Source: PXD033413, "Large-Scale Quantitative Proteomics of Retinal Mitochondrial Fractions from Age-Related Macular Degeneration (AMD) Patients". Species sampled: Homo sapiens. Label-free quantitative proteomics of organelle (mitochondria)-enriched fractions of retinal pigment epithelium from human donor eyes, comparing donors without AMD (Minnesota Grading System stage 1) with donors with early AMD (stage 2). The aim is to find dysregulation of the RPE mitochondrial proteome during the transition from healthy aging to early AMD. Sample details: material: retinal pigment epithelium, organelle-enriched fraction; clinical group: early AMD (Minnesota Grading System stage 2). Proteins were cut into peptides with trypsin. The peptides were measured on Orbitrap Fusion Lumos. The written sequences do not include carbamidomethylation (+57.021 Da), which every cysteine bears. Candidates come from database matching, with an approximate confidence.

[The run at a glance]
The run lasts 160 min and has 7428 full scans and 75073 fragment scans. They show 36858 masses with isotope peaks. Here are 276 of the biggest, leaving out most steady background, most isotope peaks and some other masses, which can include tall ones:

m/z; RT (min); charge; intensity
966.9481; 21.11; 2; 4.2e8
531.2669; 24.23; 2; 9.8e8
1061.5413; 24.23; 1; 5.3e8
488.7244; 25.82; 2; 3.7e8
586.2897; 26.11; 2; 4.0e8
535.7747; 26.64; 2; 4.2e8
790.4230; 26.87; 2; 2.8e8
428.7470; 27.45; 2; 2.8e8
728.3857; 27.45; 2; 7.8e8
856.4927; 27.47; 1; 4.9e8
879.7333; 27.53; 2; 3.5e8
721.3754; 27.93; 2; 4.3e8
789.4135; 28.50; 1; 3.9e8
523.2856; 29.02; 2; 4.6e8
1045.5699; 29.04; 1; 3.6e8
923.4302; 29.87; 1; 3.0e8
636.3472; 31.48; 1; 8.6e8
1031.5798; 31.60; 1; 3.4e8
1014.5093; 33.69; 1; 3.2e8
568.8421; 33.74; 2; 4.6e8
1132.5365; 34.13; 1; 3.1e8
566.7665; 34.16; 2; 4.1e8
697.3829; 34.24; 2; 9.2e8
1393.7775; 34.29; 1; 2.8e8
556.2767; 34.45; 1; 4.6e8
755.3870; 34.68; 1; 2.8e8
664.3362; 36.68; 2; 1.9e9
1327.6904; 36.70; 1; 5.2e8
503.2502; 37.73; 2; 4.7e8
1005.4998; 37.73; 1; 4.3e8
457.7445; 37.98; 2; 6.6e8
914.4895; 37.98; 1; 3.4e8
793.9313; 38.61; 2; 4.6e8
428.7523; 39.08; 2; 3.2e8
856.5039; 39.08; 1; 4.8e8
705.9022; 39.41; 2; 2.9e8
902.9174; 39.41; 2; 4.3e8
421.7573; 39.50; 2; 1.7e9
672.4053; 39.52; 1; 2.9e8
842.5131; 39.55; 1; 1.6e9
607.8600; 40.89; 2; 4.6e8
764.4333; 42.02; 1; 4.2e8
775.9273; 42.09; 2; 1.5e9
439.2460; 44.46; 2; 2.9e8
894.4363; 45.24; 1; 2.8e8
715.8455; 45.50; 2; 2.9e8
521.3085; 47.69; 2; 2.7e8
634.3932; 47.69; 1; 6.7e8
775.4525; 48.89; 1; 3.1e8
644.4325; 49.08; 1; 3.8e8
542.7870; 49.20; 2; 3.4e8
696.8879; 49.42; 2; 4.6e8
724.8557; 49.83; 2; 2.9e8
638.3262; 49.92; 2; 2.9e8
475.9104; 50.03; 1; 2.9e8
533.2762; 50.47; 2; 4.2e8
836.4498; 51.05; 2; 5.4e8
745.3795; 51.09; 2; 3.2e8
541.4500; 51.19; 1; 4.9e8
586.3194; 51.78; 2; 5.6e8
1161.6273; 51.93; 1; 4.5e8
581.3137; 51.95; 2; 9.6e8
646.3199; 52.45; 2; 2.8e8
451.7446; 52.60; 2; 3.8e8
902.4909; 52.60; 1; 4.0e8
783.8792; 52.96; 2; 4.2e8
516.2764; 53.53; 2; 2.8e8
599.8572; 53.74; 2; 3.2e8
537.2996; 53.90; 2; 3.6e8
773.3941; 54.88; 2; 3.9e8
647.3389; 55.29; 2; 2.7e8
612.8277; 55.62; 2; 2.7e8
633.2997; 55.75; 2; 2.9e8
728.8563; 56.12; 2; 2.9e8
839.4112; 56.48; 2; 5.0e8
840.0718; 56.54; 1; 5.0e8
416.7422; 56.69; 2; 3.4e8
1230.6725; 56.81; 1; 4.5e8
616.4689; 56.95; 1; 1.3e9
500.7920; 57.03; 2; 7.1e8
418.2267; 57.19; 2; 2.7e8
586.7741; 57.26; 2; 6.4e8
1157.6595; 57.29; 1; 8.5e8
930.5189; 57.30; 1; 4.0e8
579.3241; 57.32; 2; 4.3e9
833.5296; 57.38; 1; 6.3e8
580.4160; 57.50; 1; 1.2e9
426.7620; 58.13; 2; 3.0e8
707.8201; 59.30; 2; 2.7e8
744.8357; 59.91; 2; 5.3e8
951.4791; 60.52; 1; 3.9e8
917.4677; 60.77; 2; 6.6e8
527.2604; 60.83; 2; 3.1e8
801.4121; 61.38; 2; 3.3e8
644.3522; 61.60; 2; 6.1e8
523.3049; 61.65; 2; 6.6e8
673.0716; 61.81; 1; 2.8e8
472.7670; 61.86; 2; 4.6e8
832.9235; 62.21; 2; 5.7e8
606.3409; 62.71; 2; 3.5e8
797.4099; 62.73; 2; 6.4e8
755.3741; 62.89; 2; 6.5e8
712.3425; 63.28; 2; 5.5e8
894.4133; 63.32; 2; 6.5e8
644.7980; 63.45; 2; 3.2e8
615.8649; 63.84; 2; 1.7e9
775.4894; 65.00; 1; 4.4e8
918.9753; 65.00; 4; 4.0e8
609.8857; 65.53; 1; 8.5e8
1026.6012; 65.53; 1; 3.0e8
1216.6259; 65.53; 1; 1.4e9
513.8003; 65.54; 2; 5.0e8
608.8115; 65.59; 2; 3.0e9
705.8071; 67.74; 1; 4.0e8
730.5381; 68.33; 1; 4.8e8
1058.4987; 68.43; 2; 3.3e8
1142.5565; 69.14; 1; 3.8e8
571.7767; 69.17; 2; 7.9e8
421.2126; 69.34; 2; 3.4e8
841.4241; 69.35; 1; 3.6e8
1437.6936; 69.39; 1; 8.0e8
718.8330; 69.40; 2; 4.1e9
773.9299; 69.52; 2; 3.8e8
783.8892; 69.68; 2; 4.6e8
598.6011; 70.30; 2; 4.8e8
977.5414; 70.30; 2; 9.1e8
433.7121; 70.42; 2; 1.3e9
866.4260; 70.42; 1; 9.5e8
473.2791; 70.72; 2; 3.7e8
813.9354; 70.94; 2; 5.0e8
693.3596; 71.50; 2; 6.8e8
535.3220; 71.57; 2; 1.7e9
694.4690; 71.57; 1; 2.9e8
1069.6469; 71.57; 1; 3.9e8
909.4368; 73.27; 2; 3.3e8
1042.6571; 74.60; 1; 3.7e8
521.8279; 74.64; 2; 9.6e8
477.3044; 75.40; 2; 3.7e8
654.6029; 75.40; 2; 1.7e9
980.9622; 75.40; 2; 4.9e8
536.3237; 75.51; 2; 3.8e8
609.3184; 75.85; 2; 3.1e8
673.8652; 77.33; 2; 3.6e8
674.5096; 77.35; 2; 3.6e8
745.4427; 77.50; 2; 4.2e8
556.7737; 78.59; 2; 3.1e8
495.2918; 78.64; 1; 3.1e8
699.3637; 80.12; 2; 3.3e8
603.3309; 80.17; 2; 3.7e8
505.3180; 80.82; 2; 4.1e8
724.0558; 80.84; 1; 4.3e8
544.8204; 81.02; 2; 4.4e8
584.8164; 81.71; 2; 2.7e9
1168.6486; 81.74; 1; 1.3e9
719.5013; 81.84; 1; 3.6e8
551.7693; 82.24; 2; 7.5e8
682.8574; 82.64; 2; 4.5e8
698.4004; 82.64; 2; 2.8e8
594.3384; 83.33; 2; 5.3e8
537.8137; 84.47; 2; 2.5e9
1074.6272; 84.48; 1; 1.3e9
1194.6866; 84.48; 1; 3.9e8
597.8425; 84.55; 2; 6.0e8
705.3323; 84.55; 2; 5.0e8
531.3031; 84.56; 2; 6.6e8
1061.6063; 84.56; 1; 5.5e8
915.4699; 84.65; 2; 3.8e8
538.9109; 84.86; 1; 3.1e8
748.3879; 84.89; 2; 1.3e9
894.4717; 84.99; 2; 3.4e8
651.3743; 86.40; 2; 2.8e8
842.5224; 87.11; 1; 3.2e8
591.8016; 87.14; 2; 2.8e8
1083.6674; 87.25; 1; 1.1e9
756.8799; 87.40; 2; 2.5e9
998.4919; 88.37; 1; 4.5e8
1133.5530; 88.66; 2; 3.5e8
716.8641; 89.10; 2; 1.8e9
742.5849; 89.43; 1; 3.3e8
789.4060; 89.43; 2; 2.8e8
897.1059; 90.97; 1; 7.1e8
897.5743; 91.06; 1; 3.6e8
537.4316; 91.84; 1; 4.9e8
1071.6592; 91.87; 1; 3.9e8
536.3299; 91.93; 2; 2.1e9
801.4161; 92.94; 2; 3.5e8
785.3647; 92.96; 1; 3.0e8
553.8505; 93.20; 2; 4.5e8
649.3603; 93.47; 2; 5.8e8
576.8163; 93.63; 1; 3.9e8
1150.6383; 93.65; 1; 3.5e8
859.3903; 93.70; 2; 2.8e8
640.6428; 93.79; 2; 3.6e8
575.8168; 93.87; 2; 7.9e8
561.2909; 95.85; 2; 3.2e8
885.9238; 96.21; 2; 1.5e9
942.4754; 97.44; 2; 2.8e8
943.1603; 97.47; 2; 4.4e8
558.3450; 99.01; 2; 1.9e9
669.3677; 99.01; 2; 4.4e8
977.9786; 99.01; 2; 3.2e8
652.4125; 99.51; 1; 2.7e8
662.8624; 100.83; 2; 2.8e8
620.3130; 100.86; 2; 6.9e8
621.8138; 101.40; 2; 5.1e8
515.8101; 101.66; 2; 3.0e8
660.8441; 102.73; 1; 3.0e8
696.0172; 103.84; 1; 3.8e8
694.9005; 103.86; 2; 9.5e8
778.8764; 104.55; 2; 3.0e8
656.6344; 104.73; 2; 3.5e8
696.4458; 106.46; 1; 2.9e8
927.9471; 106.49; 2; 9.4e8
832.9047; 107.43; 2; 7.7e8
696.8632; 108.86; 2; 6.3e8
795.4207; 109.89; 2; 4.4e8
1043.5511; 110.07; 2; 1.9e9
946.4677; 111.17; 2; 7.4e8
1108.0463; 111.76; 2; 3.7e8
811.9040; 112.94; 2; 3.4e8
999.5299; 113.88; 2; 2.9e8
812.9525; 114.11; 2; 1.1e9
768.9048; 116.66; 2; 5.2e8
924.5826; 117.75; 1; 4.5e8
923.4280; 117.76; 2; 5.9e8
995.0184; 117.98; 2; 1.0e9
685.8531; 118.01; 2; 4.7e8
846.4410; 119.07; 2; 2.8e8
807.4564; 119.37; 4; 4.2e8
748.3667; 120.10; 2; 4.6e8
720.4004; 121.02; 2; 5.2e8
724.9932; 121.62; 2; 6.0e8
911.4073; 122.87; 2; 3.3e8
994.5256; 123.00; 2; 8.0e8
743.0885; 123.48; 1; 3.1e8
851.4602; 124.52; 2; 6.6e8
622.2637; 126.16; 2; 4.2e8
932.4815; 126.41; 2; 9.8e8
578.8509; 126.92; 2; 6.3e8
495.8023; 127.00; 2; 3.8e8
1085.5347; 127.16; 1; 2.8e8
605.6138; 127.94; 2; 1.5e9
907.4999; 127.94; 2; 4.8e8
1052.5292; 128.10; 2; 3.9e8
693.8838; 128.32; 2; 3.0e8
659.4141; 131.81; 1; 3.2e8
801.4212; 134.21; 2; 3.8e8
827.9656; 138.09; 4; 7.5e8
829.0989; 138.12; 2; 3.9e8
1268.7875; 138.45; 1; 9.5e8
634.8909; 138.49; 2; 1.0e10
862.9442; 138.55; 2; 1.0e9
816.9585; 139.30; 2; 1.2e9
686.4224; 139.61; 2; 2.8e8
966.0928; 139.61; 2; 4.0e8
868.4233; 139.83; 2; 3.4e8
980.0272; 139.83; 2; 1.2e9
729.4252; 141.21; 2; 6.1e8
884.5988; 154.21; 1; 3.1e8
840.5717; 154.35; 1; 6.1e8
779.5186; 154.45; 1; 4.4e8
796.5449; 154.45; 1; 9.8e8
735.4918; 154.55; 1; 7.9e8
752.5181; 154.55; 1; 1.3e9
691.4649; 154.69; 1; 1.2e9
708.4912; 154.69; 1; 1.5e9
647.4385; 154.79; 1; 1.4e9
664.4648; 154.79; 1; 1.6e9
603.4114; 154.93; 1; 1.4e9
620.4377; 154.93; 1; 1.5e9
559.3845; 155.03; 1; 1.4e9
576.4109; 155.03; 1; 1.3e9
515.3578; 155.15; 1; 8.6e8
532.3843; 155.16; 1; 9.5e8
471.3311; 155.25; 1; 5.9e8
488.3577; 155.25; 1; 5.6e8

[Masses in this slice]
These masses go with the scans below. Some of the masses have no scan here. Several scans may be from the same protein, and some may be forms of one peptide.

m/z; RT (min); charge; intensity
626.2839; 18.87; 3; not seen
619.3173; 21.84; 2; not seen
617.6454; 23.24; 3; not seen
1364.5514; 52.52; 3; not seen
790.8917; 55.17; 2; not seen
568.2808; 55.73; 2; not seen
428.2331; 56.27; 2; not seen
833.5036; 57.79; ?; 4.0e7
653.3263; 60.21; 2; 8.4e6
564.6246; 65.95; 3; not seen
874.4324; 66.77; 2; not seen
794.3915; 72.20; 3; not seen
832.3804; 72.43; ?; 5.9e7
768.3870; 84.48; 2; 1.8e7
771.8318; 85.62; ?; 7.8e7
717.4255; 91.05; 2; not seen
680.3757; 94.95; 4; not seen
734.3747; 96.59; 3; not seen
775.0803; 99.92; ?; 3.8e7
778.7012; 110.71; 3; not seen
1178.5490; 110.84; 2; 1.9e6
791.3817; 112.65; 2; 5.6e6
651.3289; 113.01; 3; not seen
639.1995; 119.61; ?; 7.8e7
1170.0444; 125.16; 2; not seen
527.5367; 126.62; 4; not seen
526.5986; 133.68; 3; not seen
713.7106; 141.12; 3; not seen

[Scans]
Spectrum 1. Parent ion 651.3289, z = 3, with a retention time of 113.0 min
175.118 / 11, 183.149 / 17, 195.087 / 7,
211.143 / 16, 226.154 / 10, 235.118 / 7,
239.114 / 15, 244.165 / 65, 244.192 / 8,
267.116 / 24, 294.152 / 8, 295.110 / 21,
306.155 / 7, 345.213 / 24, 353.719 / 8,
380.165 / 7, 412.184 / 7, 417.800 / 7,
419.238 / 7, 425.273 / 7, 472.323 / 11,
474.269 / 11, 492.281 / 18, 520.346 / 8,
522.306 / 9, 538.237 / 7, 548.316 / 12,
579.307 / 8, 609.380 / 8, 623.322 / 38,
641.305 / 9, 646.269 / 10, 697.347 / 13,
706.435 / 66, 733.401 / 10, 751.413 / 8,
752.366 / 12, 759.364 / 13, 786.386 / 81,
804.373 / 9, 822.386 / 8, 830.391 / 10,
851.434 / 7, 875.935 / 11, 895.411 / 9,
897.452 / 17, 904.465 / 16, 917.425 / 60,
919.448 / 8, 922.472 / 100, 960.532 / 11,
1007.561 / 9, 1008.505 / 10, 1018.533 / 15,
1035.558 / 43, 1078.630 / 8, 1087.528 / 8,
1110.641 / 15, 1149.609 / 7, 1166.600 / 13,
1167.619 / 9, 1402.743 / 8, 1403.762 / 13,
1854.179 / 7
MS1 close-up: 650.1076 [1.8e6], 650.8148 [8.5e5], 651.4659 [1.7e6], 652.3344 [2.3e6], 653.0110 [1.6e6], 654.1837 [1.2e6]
Assigned peaks:
| m/z | ion |
|---|---|
| 195.087 | internal HG |
| 226.154 | y2-18 |
| 244.165 | y2 |
| 267.116 | internal MY-28 |
| 295.110 | internal MY |
| 345.213 | y3 |
| 380.165 | internal MFT |
| 474.269 | y4-18 |
| 492.281 | y4 |
| 522.306 | b5 |
| 623.322 | y5 |
| 733.401 | b8-18 |
| 751.413 | b8 |
| 786.386 | y6 |
| 904.465 | b10-18 |
| 917.425 | y7 |
| 922.472 | b10 |
| 1007.561 | a11 |
| 1018.533 | b11-17 |
| 1035.558 | b11 |
| 1087.528 | y9 |
| 1166.600 | b12 |
Leading candidate: GLTLHGATNGLMYMFTPK
Estimated confidence: almost certain, 99%

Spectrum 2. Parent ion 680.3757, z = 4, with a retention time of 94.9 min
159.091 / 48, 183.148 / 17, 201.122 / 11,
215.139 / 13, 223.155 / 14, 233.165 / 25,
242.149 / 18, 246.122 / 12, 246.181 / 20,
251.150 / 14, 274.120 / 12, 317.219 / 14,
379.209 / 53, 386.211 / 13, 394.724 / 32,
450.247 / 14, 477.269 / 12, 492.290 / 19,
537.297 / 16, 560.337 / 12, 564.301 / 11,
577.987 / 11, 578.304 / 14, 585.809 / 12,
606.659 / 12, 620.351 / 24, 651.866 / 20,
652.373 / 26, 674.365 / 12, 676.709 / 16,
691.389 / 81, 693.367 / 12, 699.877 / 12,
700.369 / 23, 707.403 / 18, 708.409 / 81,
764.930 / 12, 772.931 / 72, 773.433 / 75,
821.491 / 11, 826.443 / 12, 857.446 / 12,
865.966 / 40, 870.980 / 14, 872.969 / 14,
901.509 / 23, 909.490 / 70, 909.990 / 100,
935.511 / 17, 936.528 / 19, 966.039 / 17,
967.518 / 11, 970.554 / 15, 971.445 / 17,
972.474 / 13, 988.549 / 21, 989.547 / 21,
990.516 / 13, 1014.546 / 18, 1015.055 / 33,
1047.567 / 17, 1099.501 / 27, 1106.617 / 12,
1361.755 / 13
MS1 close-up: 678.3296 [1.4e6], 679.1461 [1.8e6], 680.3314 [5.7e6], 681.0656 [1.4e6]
Assigned peaks:
| m/z | ion |
|---|---|
| 159.091 | Imm-W |
| 201.122 | internal LS |
| 223.155 | internal HI-28 |
| 242.149 | b2 |
| 246.122 | internal SW-28 |
| 246.181 | y2 |
| 251.150 | internal HI |
| 274.120 | internal SW |
| 317.219 | y3 |
| 379.209 | b3 |
| 386.211 | b7-17^2 |
| 394.724 | b7^2 |
| 450.247 | internal HIQA |
| 492.290 | b4 |
| 537.297 | y5 |
| 606.659 | y15^3 |
| 620.351 | b5 |
| 651.866 | y11^2 |
| 652.373 | y11^2 isotope |
| 674.365 | b6-17 |
| 676.709 | y17^3 |
| 691.389 | b6 |
| 699.877 | b12-18^2 |
| 700.369 | y6 |
| 708.409 | y12^2 |
| 772.931 | y13^2 |
| 773.433 | y13^2 isotope |
| 826.443 | y21^3 |
| 857.446 | y14-17^2 |
| 865.966 | y14^2 |
| 901.509 | b8 |
| 909.490 | y15^2 |
| 909.990 | y15^2 isotope |
| 966.039 | y16^2 |
| 970.554 | b9-18 |
| 988.549 | b9 |
| 989.547 | b9 isotope |
| 1014.546 | y17^2 |
| 1015.055 | y17^2 isotope |
| 1047.567 | y9 |
Leading candidate: LQHIQAPLSWELVRPHIYGYAVK
Estimated confidence: almost certain, 99%

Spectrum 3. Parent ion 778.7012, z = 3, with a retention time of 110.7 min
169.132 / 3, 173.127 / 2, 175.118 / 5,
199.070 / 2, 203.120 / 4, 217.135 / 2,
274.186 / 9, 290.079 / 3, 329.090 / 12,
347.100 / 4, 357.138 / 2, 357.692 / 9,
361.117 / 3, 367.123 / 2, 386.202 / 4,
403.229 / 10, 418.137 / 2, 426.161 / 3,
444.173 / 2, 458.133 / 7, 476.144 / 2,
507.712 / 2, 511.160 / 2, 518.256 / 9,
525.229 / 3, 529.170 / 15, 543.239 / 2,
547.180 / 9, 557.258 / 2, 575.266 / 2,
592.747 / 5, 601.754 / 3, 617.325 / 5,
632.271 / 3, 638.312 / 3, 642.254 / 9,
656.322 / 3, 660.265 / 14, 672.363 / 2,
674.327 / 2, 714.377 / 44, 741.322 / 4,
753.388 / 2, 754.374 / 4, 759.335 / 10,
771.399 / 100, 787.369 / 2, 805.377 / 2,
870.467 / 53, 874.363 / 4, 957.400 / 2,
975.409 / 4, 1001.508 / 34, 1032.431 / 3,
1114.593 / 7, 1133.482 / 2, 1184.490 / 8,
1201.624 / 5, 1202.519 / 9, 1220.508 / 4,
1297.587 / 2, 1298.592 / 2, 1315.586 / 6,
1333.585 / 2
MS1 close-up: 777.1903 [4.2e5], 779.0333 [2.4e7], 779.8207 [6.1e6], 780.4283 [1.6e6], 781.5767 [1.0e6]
Assigned peaks:
| m/z | ion |
|---|---|
| 175.118 | y1 |
| 274.186 | y2 |
| 290.079 | internal CE |
| 329.090 | b3-18 |
| 347.100 | b3 |
| 357.692 | y6^2 |
| 361.117 | internal CEA |
| 386.202 | y7^2 |
| 403.229 | y3 |
| 418.137 | internal GCEA |
| 458.133 | b4-18 |
| 476.144 | b4 |
| 518.256 | y4 |
| 529.170 | b5-18 |
| 547.180 | b5 |
| 617.325 | y5 |
| 632.271 | a6 |
| 642.254 | b6-18 |
| 660.265 | b6 |
| 714.377 | y6 |
| 741.322 | b7-18 |
| 753.388 | y7-18 |
| 754.374 | y7-17 |
| 759.335 | b7 |
| 771.399 | y7 |
| 870.467 | y8 |
| 874.363 | b8 |
| 957.400 | b9-18 |
| 975.409 | b9 |
| 1001.508 | y9 |
| 1032.431 | b10 |
| 1114.593 | y10 |
| 1133.482 | b11 |
| 1201.624 | y11 |
| 1220.508 | b12 |
| 1315.586 | b13-18 |
| 1333.585 | b13 |
Leading candidate: EGCEAIVDTGTSLMVGPVDEVR
Estimated confidence: almost certain, 99%

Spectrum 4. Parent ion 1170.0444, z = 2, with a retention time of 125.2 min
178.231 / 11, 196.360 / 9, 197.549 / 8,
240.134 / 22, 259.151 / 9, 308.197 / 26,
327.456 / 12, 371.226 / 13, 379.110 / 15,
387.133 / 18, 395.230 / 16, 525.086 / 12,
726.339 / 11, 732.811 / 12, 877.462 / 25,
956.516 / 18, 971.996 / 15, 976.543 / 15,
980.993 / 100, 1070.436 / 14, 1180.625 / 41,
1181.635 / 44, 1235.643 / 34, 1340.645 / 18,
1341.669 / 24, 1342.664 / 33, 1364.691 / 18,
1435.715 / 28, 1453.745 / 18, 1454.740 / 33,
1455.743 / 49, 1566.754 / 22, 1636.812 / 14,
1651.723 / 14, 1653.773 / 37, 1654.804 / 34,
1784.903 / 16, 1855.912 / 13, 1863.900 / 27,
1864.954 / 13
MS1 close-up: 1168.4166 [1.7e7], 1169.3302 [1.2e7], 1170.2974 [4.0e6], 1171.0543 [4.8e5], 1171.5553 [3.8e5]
Assigned peaks:
| m/z | ion |
|---|---|
| 308.197 | internal PPI |
| 371.226 | internal ASVI |
| 379.110 | b3 |
| 395.230 | internal SPPI |
| 877.462 | y8 |
| 971.996 | y19-18^2 |
| 976.543 | y9 |
| 980.993 | y19^2 |
| 1235.643 | y12 |
| 1364.691 | y13 |
| 1435.715 | y14 |
| 1566.754 | y15 |
| 1653.773 | y16 |
| 1863.900 | y18 |
Leading candidate: CMSPPISMAETSAVCTAASVIR
Estimated confidence: highly likely, 90%

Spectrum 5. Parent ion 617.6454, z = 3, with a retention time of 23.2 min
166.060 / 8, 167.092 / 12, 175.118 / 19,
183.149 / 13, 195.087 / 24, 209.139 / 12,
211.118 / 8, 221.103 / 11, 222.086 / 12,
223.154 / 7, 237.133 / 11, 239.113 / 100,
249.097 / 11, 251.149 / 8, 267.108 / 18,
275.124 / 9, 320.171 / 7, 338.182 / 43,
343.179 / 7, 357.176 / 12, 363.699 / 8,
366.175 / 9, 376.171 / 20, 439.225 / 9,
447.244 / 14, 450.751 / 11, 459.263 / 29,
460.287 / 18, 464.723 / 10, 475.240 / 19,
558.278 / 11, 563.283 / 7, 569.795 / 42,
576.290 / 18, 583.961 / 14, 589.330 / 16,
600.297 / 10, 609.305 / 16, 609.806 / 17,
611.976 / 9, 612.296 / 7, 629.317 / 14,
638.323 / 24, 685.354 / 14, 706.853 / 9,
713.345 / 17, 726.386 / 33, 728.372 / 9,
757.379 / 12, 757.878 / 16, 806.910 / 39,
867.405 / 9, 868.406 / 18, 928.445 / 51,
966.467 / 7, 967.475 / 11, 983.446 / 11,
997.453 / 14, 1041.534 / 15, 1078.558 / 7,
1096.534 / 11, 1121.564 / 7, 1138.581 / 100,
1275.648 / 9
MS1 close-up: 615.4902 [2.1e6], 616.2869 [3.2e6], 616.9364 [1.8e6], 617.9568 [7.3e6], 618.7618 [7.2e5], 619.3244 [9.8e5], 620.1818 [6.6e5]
Assigned peaks:
| m/z | ion |
|---|---|
| 175.118 | y1 |
| 209.139 | internal HV-28 |
| 211.118 | a2 |
| 221.103 | b2-18 |
| 237.133 | internal HV |
| 239.113 | b2 |
| 249.097 | internal HE-18 |
| 267.108 | internal HE |
| 275.124 | internal HH |
| 320.171 | b3-18 |
| 338.182 | b3 |
| 357.176 | b6^2 |
| 363.699 | y6^2 |
| 376.171 | internal THH |
| 439.225 | b4 |
| 460.287 | y4 |
| 464.723 | y8^2 |
| 475.240 | internal HVTH |
| 558.278 | b5-18 |
| 569.795 | y10^2 |
| 576.290 | b5 |
| 583.961 | y15^3 |
| 589.330 | y5 |
| 611.976 | precursor-17^3 |
| 629.317 | y11-18^2 |
| 638.323 | y11^2 |
| 685.354 | a6 |
| 706.853 | y12^2 |
| 713.345 | b6 |
| 726.386 | y6 |
| 757.379 | y13^2 |
| 757.878 | y13^2 isotope |
| 806.910 | y14^2 |
| 928.445 | y8 |
| 1041.534 | y9 |
| 1121.564 | y10-17 |
| 1138.581 | y10 |
| 1275.648 | y11 |
Leading candidate: THVTHHPLSDHEATLR
Estimated confidence: more likely than not, 70%
Not ruled out: THVTHHPISDHEATLR (less likely, 30%)

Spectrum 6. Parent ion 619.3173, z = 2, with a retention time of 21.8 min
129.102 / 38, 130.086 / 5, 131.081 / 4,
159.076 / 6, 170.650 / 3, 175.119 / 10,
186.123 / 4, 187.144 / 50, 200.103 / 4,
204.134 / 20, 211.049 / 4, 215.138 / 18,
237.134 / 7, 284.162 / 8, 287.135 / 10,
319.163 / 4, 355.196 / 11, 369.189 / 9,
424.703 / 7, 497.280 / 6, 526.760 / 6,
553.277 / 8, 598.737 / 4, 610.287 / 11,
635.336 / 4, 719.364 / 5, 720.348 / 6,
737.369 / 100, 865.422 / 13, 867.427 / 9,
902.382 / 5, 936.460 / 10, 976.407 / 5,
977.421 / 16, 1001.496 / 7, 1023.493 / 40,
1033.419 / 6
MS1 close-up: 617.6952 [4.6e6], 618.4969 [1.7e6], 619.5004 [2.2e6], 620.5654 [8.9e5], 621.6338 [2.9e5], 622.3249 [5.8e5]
Assigned peaks:
| m/z | ion |
|---|---|
| 131.081 | internal SA-28 |
| 159.076 | internal SA |
| 175.119 | y1 |
| 187.144 | a2 |
| 200.103 | internal AQ |
| 215.138 | b2 |
| 284.162 | b3-18 |
| 287.135 | internal SAQ |
| 355.196 | b4-18 |
| 369.189 | y7^2 |
| 424.703 | y8-17^2 |
| 553.277 | y5 |
| 719.364 | y7-18 |
| 720.348 | y7-17 |
| 737.369 | y7 |
| 865.422 | y8 |
| 936.460 | y9 |
| 1023.493 | y10 |
Leading candidate: TISAQPSGPSHR
Estimated confidence: almost certain, 99%

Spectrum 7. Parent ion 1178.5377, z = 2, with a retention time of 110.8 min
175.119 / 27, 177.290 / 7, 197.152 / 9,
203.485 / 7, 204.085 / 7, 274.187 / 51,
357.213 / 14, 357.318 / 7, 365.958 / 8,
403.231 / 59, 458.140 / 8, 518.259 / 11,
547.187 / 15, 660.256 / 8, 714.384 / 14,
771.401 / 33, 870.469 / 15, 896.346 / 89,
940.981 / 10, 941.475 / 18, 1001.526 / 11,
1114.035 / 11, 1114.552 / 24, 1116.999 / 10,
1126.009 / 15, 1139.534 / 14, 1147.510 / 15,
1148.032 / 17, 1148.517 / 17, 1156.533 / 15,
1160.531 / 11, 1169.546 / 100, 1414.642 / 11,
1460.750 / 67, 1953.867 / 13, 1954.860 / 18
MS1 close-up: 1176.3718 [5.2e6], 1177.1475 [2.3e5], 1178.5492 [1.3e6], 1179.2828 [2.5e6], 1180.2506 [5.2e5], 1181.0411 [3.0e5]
Compared with scan 3, this peptide measures about 21.98 Da heavier. Recurring here: that scan's y1, y2, y3, y4, y6, y7, y8 and y9. Shifted by that mass: scan 3's b8 to 896.346.
Assigned peaks:
| m/z | ion |
|---|---|
| 175.119 | y1 |
| 274.187 | y2 |
| 403.231 | y3 |
| 458.140 | b4-18 |
| 518.259 | y4 |
| 547.187 | b5 |
| 660.256 | b6 |
| 714.384 | y6 |
| 771.401 | y7 |
| 870.469 | y8 |
| 896.346 | b8 |
| 940.981 | y18^2 |
| 941.475 | y18^2 isotope |
| 1001.526 | y9 |
| 1114.035 | y21^2 |
| 1169.546 | precursor-18^2 |
| 1460.750 | y14 |
| 1953.867 | b19 |
| 1954.860 | b19 isotope |
Leading candidate: EGCEAIVDTGTSLMVGPVDEVR plus a sodium ion in place of a proton (+21.982 Da), site not determined
Estimated confidence: highly likely, 90%

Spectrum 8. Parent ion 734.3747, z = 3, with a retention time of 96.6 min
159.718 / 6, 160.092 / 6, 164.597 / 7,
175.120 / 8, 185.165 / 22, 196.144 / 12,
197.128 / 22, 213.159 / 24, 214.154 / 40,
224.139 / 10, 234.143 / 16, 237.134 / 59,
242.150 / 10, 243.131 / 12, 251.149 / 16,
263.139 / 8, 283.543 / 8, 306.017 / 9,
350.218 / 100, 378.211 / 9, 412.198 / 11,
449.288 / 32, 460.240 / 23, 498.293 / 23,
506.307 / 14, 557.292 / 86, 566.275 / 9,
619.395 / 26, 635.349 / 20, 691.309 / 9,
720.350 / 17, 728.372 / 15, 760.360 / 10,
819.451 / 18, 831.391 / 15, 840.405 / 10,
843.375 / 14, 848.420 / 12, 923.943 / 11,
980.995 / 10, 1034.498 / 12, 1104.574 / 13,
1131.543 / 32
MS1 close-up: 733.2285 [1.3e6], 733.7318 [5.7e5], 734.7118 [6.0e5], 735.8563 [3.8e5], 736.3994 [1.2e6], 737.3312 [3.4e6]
Assigned peaks:
| m/z | ion |
|---|---|
| 214.154 | a2 |
| 224.139 | b2-18 |
| 234.143 | y2 |
| 242.150 | b2 |
| 412.198 | internal PWQ |
| 460.240 | y4 |
| 557.292 | y5 |
| 566.275 | y9^2 |
| 720.350 | y6 |
| 728.372 | precursor-18^3 |
| 831.391 | y7-17 |
| 848.420 | y7 |
| 923.943 | y15^2 |
| 1034.498 | y8 |
| 1131.543 | y9 |
Leading candidate: QLLEELDKTPWQYPPESK
Estimated confidence: almost certain, 99%

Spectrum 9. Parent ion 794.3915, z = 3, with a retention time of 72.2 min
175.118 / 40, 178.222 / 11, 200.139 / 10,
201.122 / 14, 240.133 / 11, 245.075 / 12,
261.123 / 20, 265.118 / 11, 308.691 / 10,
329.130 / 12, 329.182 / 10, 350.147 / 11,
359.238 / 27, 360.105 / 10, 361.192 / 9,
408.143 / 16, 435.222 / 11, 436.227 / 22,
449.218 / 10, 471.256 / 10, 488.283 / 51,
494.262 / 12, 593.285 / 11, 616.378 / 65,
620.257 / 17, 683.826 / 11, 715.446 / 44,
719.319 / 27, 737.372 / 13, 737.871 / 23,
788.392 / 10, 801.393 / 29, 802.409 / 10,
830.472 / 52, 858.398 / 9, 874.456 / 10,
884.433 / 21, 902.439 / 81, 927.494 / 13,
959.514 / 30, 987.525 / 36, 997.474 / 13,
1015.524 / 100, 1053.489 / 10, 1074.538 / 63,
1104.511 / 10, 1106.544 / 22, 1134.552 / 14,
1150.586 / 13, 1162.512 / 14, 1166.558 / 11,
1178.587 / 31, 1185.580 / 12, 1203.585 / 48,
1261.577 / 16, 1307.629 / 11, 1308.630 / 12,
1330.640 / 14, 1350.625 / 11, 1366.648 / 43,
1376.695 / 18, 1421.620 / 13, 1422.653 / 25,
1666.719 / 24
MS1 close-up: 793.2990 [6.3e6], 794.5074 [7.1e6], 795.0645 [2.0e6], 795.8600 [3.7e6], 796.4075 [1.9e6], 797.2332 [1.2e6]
Assigned peaks:
| m/z | ion |
|---|---|
| 175.118 | y1 |
| 245.075 | internal ED |
| 308.691 | y5^2 |
| 329.182 | internal KEA |
| 359.238 | y3 |
| 360.105 | internal DED |
| 408.143 | internal YED |
| 471.256 | y4-17 |
| 488.283 | y4 |
| 593.285 | y10-18^2 |
| 616.378 | y5 |
| 683.826 | y11^2 |
| 715.446 | y6 |
| 788.392 | precursor-18^3 |
| 801.393 | b7 |
| 830.472 | y7 |
| 884.433 | b8-18 |
| 902.439 | b8 |
| 959.514 | y8 |
| 987.525 | a9 |
| 1015.524 | b9 |
| 1074.538 | y9 |
| 1134.552 | y19^2 |
| 1150.586 | a10 |
| 1178.587 | b10 |
| 1185.580 | y10-18 |
| 1203.585 | y10 |
| 1307.629 | b11 |
| 1308.630 | b11 isotope |
| 1366.648 | y11 |
| 1422.653 | b12 |
| 1666.719 | b14 |
Leading candidate: LGLMRDDTIYEDEDVKEAIR
Estimated confidence: almost certain, 99%

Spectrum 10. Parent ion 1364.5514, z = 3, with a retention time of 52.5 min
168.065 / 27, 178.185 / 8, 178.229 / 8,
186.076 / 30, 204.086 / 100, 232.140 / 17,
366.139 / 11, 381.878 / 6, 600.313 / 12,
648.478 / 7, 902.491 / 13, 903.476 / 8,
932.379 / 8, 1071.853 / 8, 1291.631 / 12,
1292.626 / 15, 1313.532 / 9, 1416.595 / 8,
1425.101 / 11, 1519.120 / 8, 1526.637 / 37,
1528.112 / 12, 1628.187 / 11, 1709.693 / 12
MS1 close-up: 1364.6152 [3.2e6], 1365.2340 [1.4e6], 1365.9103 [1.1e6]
Assigned peaks: no assignments
Leading candidate: no peptide assigned

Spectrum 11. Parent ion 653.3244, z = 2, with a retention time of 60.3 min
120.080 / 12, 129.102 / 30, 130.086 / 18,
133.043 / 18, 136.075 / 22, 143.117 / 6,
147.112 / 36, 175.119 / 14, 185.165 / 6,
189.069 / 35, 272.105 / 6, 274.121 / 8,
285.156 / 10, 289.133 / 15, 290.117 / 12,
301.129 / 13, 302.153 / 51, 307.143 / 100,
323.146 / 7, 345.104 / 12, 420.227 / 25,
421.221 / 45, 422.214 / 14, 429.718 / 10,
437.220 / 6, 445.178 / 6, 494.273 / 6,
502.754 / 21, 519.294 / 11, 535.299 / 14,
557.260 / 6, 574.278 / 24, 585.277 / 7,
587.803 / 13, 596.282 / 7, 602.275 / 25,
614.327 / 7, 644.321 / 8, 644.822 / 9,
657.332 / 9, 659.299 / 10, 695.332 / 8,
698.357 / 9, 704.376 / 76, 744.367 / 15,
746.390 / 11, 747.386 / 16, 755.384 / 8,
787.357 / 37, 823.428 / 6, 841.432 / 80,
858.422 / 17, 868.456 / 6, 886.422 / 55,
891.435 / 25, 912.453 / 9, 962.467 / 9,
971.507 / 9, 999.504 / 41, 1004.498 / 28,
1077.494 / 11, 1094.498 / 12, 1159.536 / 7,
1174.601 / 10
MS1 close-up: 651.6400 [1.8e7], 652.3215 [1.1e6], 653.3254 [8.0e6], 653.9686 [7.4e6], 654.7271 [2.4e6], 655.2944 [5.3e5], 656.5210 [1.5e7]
Assigned peaks:
| m/z | ion |
|---|---|
| 129.102 | y1-18 |
| 130.086 | y1-17 |
| 133.043 | Imm-C(cam) |
| 136.075 | Imm-Y |
| 147.112 | y1 |
| 189.069 | b2 |
| 274.121 | internal LC |
| 285.156 | internal GQV |
| 289.133 | y2-18 |
| 290.117 | y2-17 |
| 301.129 | internal YH |
| 302.153 | b3 |
| 307.143 | y2 |
| 323.146 | internal HGQ |
| 420.227 | y3 |
| 421.221 | y7^2 |
| 422.214 | internal HGQV |
| 502.754 | y8^2 |
| 519.294 | y4 |
| 574.278 | a5 |
| 587.803 | y10^2 |
| 602.275 | b5 |
| 644.321 | precursor-18^2 |
| 644.822 | precursor-18^2 isotope |
| 659.299 | b6 |
| 704.376 | y6 |
| 787.357 | b7 |
| 841.432 | y7 |
| 886.422 | b8 |
| 971.507 | a9 |
| 999.504 | b9 |
| 1004.498 | y8 |
| 1159.536 | b10 |
| 1174.601 | y10 |
Leading candidate: MGLYHGQVLCK
Estimated confidence: almost certain, 99%

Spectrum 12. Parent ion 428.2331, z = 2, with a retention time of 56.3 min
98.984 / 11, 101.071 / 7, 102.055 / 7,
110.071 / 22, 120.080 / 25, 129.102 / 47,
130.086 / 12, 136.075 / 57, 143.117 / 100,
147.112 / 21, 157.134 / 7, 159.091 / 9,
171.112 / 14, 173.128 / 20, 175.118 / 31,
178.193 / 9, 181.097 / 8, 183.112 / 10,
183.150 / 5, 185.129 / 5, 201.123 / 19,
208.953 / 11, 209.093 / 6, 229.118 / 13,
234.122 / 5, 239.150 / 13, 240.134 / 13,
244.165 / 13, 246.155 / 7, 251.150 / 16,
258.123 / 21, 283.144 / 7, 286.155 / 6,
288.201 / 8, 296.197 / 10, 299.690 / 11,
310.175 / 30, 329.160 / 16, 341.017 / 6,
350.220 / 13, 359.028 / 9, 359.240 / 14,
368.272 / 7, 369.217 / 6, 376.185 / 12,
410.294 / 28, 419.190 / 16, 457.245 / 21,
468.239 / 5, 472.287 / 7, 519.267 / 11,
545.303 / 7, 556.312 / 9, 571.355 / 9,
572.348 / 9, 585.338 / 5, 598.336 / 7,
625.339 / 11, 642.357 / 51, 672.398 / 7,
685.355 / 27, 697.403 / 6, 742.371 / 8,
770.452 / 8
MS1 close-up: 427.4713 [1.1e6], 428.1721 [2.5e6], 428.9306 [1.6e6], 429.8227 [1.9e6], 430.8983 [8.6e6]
Assigned peaks:
| m/z | ion |
|---|---|
| 102.055 | Imm-E |
| 120.080 | Imm-F |
| 129.102 | y1-18 |
| 130.086 | y1-17 |
| 136.075 | Imm-Y |
| 143.117 | a2 |
| 147.112 | y1 |
| 171.112 | b2 |
| 310.175 | y2 |
| 376.185 | internal EVF |
| 457.245 | y3 |
| 556.312 | y4 |
| 685.355 | y5 |
Leading candidate: GIEVFYK
Estimated confidence: almost certain, 99%

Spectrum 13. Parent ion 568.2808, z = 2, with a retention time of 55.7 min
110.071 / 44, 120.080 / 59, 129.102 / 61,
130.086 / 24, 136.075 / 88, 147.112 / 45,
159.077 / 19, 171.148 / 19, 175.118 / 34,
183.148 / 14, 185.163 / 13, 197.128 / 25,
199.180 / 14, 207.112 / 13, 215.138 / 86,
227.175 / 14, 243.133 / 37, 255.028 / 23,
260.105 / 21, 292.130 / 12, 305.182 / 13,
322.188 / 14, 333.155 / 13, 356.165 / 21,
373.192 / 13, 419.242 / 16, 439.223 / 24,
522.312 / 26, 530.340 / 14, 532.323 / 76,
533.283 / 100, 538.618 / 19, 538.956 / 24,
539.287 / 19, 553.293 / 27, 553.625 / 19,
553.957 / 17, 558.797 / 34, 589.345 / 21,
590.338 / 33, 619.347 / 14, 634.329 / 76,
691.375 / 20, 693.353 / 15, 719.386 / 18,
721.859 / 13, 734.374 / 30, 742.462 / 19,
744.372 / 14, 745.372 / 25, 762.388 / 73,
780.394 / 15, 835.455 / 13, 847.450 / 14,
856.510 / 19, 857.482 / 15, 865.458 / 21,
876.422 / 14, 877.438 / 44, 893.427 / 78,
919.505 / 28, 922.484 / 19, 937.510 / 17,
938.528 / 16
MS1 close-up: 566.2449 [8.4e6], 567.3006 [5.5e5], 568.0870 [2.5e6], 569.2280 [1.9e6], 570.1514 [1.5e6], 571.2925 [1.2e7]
Assigned peaks:
| m/z | ion |
|---|---|
| 120.080 | Imm-F |
| 175.118 | y1 |
| 215.138 | a2 |
| 243.133 | b2 |
| 322.188 | y2 |
| 356.165 | b3-18 |
| 373.192 | internal LMQ |
| 533.283 | y4 |
| 634.329 | y5 |
| 744.372 | y6-18 |
| 762.388 | y6 |
| 893.427 | y7 |
Leading candidate: ELMQTPNFR
Estimated confidence: almost certain, 99%

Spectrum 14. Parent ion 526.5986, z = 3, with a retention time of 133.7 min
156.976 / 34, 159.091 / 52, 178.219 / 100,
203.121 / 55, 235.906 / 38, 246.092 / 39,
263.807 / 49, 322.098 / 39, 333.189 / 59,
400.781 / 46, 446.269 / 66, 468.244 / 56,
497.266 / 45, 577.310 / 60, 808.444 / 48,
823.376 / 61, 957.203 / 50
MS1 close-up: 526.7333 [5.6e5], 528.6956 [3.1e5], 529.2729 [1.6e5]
Assigned peaks:
| m/z | ion |
|---|---|
| 333.189 | y3 |
| 446.269 | y4 |
| 468.244 | internal PAALD |
| 577.310 | y5 |
| 823.376 | y7 |
Leading candidate: M[Oxidation]VGVPAALDMMLTGR
Estimated confidence: more likely than not, 80%
Not ruled out: MVGVPAALDM[Oxidation]MLTGR (less likely, 5%)

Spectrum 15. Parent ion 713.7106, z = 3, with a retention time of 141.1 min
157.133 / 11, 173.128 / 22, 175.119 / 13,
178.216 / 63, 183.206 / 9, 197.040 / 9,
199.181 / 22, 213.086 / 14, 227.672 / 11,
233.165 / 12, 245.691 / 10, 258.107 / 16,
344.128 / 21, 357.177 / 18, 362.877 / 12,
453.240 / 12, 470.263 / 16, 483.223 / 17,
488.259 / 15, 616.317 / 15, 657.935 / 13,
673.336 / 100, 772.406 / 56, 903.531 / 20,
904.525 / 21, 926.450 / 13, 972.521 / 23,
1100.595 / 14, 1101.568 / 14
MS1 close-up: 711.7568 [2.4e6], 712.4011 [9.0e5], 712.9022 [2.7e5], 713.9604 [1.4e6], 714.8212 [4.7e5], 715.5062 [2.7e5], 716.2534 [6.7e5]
Assigned peaks:
| m/z | ion |
|---|---|
| 175.119 | y1 |
| 199.181 | a2 |
| 213.086 | internal PD |
| 344.128 | internal PDM |
| 357.177 | internal LEN |
| 453.240 | b4-17 |
| 470.263 | b4 |
| 488.259 | y4 |
| 616.317 | y5 |
| 673.336 | y6 |
| 772.406 | y7 |
| 926.450 | b8 |
| 972.521 | y9 |
| 1100.595 | y10 |
Leading candidate: LLENIPDMLQSLVGQQNAR
Estimated confidence: almost certain, 99%

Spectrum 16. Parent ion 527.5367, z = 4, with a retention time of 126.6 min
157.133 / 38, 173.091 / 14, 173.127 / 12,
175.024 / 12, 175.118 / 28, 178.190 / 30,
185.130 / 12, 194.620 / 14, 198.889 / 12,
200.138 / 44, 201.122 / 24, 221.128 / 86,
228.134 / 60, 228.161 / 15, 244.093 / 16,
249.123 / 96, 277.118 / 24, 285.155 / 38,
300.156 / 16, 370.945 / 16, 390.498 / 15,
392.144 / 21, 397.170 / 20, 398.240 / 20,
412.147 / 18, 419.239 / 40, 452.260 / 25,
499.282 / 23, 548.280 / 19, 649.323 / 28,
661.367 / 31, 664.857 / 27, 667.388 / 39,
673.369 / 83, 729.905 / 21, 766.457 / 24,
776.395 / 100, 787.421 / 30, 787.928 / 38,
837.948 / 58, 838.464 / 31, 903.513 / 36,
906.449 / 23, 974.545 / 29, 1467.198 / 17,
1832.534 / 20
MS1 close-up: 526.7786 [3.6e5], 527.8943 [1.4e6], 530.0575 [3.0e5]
Assigned peaks:
| m/z | ion |
|---|---|
| 157.133 | a2 |
| 173.091 | internal AT |
| 173.127 | internal SL-28 |
| 175.118 | y1 |
| 185.130 | b2 |
| 201.122 | internal SL |
| 221.128 | internal TF-28 |
| 249.123 | internal TF |
| 285.155 | internal IGN |
| 452.260 | y7^2 |
| 649.323 | b6 |
| 664.857 | y12-17^2 |
| 667.388 | y5 |
| 673.369 | y12^2 |
| 729.905 | y13^2 |
| 766.457 | y6 |
| 776.395 | b15-18^2 |
| 787.421 | y14^2 |
| 787.928 | y14^2 isotope |
| 837.948 | y15^2 |
| 903.513 | y7 |
| 974.545 | y8 |
Leading candidate: IATFTDIGNSLAHVEHLLR
Estimated confidence: almost certain, 99%

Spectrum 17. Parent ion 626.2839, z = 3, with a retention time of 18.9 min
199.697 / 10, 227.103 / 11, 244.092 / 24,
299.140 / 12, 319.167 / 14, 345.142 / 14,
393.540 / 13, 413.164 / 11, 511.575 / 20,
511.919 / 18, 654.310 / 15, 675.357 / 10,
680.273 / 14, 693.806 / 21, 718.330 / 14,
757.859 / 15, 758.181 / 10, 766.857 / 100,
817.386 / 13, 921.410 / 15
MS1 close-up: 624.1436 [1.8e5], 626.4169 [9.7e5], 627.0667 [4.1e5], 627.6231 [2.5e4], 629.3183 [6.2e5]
Assigned peaks:
| m/z | ion |
|---|---|
| 227.103 | internal PE |
| 244.092 | b3 |
| 319.167 | y3 |
| 345.142 | b4 |
| 413.164 | internal PEGE |
| 718.330 | y13^2 |
| 757.859 | y14-18^2 |
| 766.857 | y14^2 |
| 817.386 | y15^2 |
| 921.410 | y8 |
Leading candidate: GDATPEGEKATEKEN[Deamidated]GDK
Estimated confidence: more likely than not, 80%

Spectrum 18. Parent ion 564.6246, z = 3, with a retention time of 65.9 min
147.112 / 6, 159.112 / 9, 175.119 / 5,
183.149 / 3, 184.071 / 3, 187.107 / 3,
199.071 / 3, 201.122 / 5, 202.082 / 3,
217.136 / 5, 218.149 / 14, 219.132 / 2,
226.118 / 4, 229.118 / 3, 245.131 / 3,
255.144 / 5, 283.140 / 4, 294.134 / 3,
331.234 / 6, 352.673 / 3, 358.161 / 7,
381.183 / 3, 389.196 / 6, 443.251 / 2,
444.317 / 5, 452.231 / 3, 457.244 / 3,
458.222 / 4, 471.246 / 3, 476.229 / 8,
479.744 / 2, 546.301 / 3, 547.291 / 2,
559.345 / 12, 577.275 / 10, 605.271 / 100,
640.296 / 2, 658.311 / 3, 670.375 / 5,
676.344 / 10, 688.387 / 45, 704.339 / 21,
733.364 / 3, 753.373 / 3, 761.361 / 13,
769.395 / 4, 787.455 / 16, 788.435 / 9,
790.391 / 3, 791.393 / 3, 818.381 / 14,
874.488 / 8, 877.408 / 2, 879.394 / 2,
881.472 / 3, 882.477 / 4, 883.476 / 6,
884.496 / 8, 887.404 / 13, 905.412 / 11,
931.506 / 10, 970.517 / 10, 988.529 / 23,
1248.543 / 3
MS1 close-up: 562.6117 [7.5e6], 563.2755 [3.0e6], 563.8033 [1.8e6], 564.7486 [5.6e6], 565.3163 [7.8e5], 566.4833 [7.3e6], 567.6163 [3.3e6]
Assigned peaks:
| m/z | ion |
|---|---|
| 147.112 | y1 |
| 159.112 | internal SV-28 |
| 184.071 | internal GGS-18 |
| 187.107 | internal SV |
| 201.122 | y2-17 |
| 202.082 | internal GGS |
| 218.149 | y2 |
| 229.118 | internal EV |
| 294.134 | b5-18^2 |
| 331.234 | y3 |
| 352.673 | b6^2 |
| 358.161 | internal EDL |
| 381.183 | b7^2 |
| 389.196 | b3 |
| 444.317 | y4 |
| 458.222 | b4-18 |
| 471.246 | internal EDLI |
| 476.229 | b4 |
| 559.345 | y5 |
| 577.275 | a5 |
| 605.271 | b5 |
| 670.375 | y6-18 |
| 676.344 | a6 |
| 688.387 | y6 |
| 704.339 | b6 |
| 733.364 | a7 |
| 761.361 | b7 |
| 787.455 | y7 |
| 790.391 | a8 |
| 818.381 | b8 |
| 874.488 | y8 |
| 887.404 | b9-18 |
| 905.412 | b9 |
| 931.506 | y9 |
| 970.517 | y10-18 |
| 988.529 | y10 |
| 1248.543 | b12 |
Leading candidate: RTMSEVGGSVEDLIAK
Estimated confidence: almost certain, 99%

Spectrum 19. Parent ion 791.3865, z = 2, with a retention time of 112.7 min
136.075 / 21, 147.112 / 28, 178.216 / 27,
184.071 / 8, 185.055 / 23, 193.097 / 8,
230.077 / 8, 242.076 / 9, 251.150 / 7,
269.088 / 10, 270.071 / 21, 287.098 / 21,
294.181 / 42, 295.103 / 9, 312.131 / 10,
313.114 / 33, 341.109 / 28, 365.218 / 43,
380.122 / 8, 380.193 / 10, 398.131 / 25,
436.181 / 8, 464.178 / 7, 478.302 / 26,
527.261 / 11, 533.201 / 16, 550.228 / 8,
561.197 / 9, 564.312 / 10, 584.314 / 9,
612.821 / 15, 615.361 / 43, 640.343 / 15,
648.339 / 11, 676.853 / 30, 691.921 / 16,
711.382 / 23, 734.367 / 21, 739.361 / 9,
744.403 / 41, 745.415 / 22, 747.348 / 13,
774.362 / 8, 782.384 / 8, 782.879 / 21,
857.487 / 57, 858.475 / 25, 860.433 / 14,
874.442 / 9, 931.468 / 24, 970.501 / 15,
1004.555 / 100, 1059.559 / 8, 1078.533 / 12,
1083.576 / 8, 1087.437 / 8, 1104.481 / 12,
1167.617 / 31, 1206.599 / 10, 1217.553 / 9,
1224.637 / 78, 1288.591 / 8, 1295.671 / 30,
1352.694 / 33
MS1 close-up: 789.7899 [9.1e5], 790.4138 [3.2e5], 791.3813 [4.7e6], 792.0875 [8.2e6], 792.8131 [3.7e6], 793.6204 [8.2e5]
Assigned peaks:
| m/z | ion |
|---|---|
| 136.075 | Imm-Y |
| 147.112 | y1 |
| 230.077 | b2 |
| 251.150 | internal HL |
| 269.088 | b3-18 |
| 270.071 | b3-17 |
| 287.098 | b3 |
| 294.181 | y2 |
| 341.109 | b4-17 |
| 365.218 | y3 |
| 380.193 | internal LEH |
| 398.131 | b5-17 |
| 478.302 | y4 |
| 527.261 | internal FLEH |
| 561.197 | b6-17 |
| 584.314 | y9^2 |
| 612.821 | y10^2 |
| 615.361 | y5 |
| 648.339 | y11^2 |
| 676.853 | y12^2 |
| 734.367 | y13^2 |
| 744.403 | y6 |
| 782.384 | precursor-18^2 |
| 782.879 | precursor-17^2 |
| 857.487 | y7 |
| 1004.555 | y8 |
| 1087.437 | b10-17 |
| 1104.481 | b10 |
| 1167.617 | y9 |
| 1217.553 | b11 |
| 1224.637 | y10 |
| 1288.591 | b12 |
| 1295.671 | y11 |
| 1352.694 | y12 |
Leading candidate: NN[Deamidated]GAGYFLEHLAFK
Estimated confidence: almost certain, 99%

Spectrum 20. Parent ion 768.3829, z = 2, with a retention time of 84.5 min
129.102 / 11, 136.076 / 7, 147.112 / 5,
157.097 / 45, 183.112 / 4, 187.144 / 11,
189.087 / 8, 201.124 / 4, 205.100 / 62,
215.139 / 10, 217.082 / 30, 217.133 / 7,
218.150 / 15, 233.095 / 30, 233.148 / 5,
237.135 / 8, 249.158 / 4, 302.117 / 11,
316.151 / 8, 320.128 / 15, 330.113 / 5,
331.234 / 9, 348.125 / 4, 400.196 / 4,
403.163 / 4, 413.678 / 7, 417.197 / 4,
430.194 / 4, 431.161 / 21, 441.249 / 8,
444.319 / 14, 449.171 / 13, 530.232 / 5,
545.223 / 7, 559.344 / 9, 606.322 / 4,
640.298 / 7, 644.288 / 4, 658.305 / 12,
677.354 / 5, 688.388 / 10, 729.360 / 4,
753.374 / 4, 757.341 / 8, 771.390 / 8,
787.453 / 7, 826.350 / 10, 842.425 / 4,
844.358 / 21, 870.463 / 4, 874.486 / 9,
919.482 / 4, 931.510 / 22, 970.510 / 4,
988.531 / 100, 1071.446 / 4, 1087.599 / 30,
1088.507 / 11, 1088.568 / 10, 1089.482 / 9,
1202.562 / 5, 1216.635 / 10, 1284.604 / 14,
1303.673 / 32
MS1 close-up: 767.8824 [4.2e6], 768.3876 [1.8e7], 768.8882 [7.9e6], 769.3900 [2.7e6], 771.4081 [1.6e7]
Compared with scan 18, the neutral mass is about 156.10 Da lighter. Shared peaks include that scan's y3, y4, y5, y6, y7, y8, y9 and y10. Moved by the same mass: that scan's b3 to 233.095 (b2 here), b4 to 320.128 (b3 here), b5 to 449.171 (b4 here).
Assigned peaks:
| m/z | ion |
|---|---|
| 129.102 | y1-18 |
| 147.112 | y1 |
| 157.097 | internal VG |
| 189.087 | internal SE-28 |
| 201.124 | y2-17 |
| 205.100 | a2 |
| 217.082 | internal SE |
| 218.150 | y2 |
| 233.095 | b2 |
| 302.117 | b3-18 |
| 316.151 | internal SEV |
| 320.128 | b3 |
| 330.113 | internal MSE-18 |
| 331.234 | y3 |
| 348.125 | internal MSE |
| 431.161 | b4-18 |
| 444.319 | y4 |
| 449.171 | b4 |
| 530.232 | b5-18 |
| 559.344 | y5 |
| 688.388 | y6 |
| 787.453 | y7 |
| 874.486 | y8 |
| 931.510 | y9 |
| 988.531 | y10 |
| 1087.599 | y11 |
| 1216.635 | y12 |
| 1303.673 | y13 |
Leading candidate: TMSEVGGSVEDLIAK
Estimated confidence: almost certain, 99%

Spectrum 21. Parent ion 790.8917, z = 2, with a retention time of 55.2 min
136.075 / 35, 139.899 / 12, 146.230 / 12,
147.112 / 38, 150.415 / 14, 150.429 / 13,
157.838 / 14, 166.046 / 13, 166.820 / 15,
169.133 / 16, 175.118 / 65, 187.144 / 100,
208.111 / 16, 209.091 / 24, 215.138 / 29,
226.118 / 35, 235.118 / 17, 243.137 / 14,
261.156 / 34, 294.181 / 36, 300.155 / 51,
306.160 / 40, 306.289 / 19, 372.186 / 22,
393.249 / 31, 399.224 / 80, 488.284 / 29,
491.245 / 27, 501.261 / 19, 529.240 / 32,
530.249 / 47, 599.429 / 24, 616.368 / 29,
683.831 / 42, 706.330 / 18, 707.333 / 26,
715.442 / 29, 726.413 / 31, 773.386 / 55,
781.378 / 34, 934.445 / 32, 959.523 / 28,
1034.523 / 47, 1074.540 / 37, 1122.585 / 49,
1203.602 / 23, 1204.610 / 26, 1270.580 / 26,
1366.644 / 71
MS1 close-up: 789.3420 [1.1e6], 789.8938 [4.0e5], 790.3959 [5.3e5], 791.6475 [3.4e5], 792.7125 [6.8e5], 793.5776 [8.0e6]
Compared with scan 9, this peptide measures about 800.38 Da lighter. The peaks in common include scan 9's y4, y5, y6, y8, y9, y10, y11 and y11^2. Shifted by that mass: scan 9's b9 to 215.138 (b2 here).
Assigned peaks:
| m/z | ion |
|---|---|
| 136.075 | Imm-Y |
| 175.118 | y1 |
| 187.144 | a2 |
| 215.138 | b2 |
| 488.284 | y4 |
| 616.368 | y5 |
| 683.831 | y11^2 |
| 715.442 | y6 |
| 959.523 | y8 |
| 1074.540 | y9 |
| 1203.602 | y10 |
| 1204.610 | y10 isotope |
| 1366.644 | y11 |
Leading candidate: TIYEDEDVKEAIR
Estimated confidence: almost certain, 99%

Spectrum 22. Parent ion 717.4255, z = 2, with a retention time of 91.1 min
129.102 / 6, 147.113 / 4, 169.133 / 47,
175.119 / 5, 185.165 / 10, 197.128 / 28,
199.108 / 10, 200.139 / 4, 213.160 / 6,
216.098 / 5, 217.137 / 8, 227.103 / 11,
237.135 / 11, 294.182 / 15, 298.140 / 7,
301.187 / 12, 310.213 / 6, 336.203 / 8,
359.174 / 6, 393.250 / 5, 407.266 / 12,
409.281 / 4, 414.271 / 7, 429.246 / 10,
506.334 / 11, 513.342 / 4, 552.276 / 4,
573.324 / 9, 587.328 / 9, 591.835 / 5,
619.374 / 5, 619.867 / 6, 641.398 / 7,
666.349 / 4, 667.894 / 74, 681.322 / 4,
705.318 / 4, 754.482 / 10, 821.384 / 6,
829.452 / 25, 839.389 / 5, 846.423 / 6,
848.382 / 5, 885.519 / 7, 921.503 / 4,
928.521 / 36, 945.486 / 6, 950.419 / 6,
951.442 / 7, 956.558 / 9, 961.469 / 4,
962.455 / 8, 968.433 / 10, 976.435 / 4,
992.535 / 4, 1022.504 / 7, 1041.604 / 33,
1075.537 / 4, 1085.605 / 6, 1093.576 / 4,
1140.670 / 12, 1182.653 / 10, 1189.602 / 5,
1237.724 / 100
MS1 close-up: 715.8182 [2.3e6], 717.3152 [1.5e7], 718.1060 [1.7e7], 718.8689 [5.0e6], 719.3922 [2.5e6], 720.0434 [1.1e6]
Assigned peaks:
| m/z | ion |
|---|---|
| 169.133 | a2 |
| 175.119 | y1 |
| 185.165 | internal VI-28 |
| 197.128 | b2 |
| 213.160 | internal VI |
| 294.182 | b3 |
| 310.213 | internal PVI |
| 393.250 | b4 |
| 407.266 | internal PPVI |
| 409.281 | internal PVIV |
| 506.334 | b5 |
| 587.328 | y5 |
| 667.894 | y12^2 |
| 829.452 | y7 |
| 928.521 | y8 |
| 1041.604 | y9 |
| 1140.670 | y10 |
| 1237.724 | y11 |
Leading candidate: VPPVIVLENQGLR
Estimated confidence: almost certain, 99%

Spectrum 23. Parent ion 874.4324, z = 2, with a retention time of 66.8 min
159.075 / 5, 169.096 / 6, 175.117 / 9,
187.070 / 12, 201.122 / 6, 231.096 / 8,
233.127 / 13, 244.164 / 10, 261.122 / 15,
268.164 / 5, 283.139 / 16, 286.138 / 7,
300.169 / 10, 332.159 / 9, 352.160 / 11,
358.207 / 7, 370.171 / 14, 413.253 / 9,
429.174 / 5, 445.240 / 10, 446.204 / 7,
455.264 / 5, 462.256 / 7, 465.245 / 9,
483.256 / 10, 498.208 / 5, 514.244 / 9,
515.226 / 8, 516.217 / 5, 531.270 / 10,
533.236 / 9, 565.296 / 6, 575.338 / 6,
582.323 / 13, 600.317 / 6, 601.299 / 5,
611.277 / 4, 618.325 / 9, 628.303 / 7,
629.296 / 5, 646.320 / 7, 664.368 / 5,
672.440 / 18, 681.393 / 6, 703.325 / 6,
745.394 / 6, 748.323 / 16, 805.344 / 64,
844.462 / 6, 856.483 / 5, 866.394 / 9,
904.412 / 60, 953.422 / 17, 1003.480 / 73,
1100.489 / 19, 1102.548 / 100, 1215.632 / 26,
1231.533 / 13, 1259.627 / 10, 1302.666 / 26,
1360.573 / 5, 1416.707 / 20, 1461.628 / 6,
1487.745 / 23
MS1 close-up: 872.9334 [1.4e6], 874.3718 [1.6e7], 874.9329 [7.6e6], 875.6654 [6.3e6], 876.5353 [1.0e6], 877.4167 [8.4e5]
Assigned peaks:
| m/z | ion |
|---|---|
| 169.096 | internal PA |
| 175.117 | y1 |
| 201.122 | internal SI |
| 233.127 | a2 |
| 261.122 | b2 |
| 283.139 | internal PAN |
| 332.159 | b3 |
| 370.171 | internal PANS |
| 429.174 | b4-17 |
| 446.204 | b4 |
| 483.256 | internal PANSI |
| 514.244 | y4-17 |
| 515.226 | b5-18 |
| 531.270 | y4 |
| 533.236 | b5 |
| 582.323 | internal PANSIV |
| 618.325 | a6 |
| 628.303 | b6-18 |
| 629.296 | b6-17 |
| 646.320 | b6 |
| 745.394 | b7 |
| 748.323 | y6 |
| 805.344 | y7 |
| 844.462 | b8 |
| 904.412 | y8 |
| 1003.480 | y9 |
| 1102.548 | y10 |
| 1215.632 | y11 |
| 1302.666 | y12 |
| 1416.707 | y13 |
| 1487.745 | y14 |
Leading candidate: YPANSIVVVGGCPVCR
Estimated confidence: almost certain, 99%

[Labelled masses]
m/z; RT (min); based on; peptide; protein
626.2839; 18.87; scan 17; GDATPEGEKATEKEN[Deamidated]GDK (uncertain); HYOU1, if the peptide is right
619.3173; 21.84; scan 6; TISAQPSGPSHR; PITPNM2
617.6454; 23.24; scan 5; THVTHHPLSDHEATLR (I or L uncertain); HLA-B (or a close relative)
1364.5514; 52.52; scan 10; unassigned; -
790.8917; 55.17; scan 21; TIYEDEDVKEAIR; UQCRB
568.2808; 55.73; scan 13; ELMQTPNFR; GPD1
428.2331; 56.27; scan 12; GIEVFYK; SNX25
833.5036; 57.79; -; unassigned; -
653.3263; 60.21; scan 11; MGLYHGQVLCK; HADHA
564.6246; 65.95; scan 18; RTMSEVGGSVEDLIAK; CTSD
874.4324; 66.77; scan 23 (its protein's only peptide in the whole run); YPANSIVVVGGCPVCR; BRI3 (rests on one peptide)
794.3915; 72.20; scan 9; LGLMRDDTIYEDEDVKEAIR; UQCRB
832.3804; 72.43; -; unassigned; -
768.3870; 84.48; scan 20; TMSEVGGSVEDLIAK; CTSD
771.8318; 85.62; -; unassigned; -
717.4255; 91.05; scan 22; VPPVIVLENQGLR; EMC9
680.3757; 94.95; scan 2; LQHIQAPLSWELVRPHIYGYAVK; TMT1A
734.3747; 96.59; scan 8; QLLEELDKTPWQYPPESK; HACL1
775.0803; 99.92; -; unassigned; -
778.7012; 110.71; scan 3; EGCEAIVDTGTSLMVGPVDEVR; CTSD
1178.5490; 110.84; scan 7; EGCEAIVDTGTSLMVGPVDEVR with a sodium ion in place of a proton (+21.982 Da); the site is not settled; CTSD
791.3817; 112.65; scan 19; NN[Deamidated]GAGYFLEHLAFK; UQCRC1
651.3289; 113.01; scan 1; GLTLHGATNGLMYMFTPK; SLC6A20
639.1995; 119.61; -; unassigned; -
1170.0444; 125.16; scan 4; CMSPPISMAETSAVCTAASVIR; HACL1
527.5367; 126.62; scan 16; IATFTDIGNSLAHVEHLLR; MCF2L
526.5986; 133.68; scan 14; M[Oxidation]VGVPAALDMMLTGR (site uncertain); HADHA
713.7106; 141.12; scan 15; LLENIPDMLQSLVGQQNAR; SNX25

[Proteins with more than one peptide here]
- Scans 3, 7, 18 and 20: 3 peptides of Cathepsin D (CTSD, P07339). These scans cover residues 34-49 and 288-309 of its 412 residues.
- Scans 4 and 8: 2 peptides of 2-hydroxyacyl-CoA lyase 1 (HACL1, Q9UJ83). These scans cover residues 190-211 and 331-348 of its 578 residues.
- Scans 9 and 21: 2 peptides of Cytochrome b-c1 complex subunit 7 (UQCRB, P14927). These scans cover residues 30-49 of its 111 residues.
- Scans 11 and 14: 2 peptides of Trifunctional enzyme subunit alpha, mitochondrial (HADHA, P40939). These scans cover residues 191-205 and 340-350 of its 763 residues.
- Scans 12 and 15: 2 peptides of Sorting nexin-25 (SNX25, Q9H3E2). These scans cover residues 368-374 and 775-793 of its 840 residues.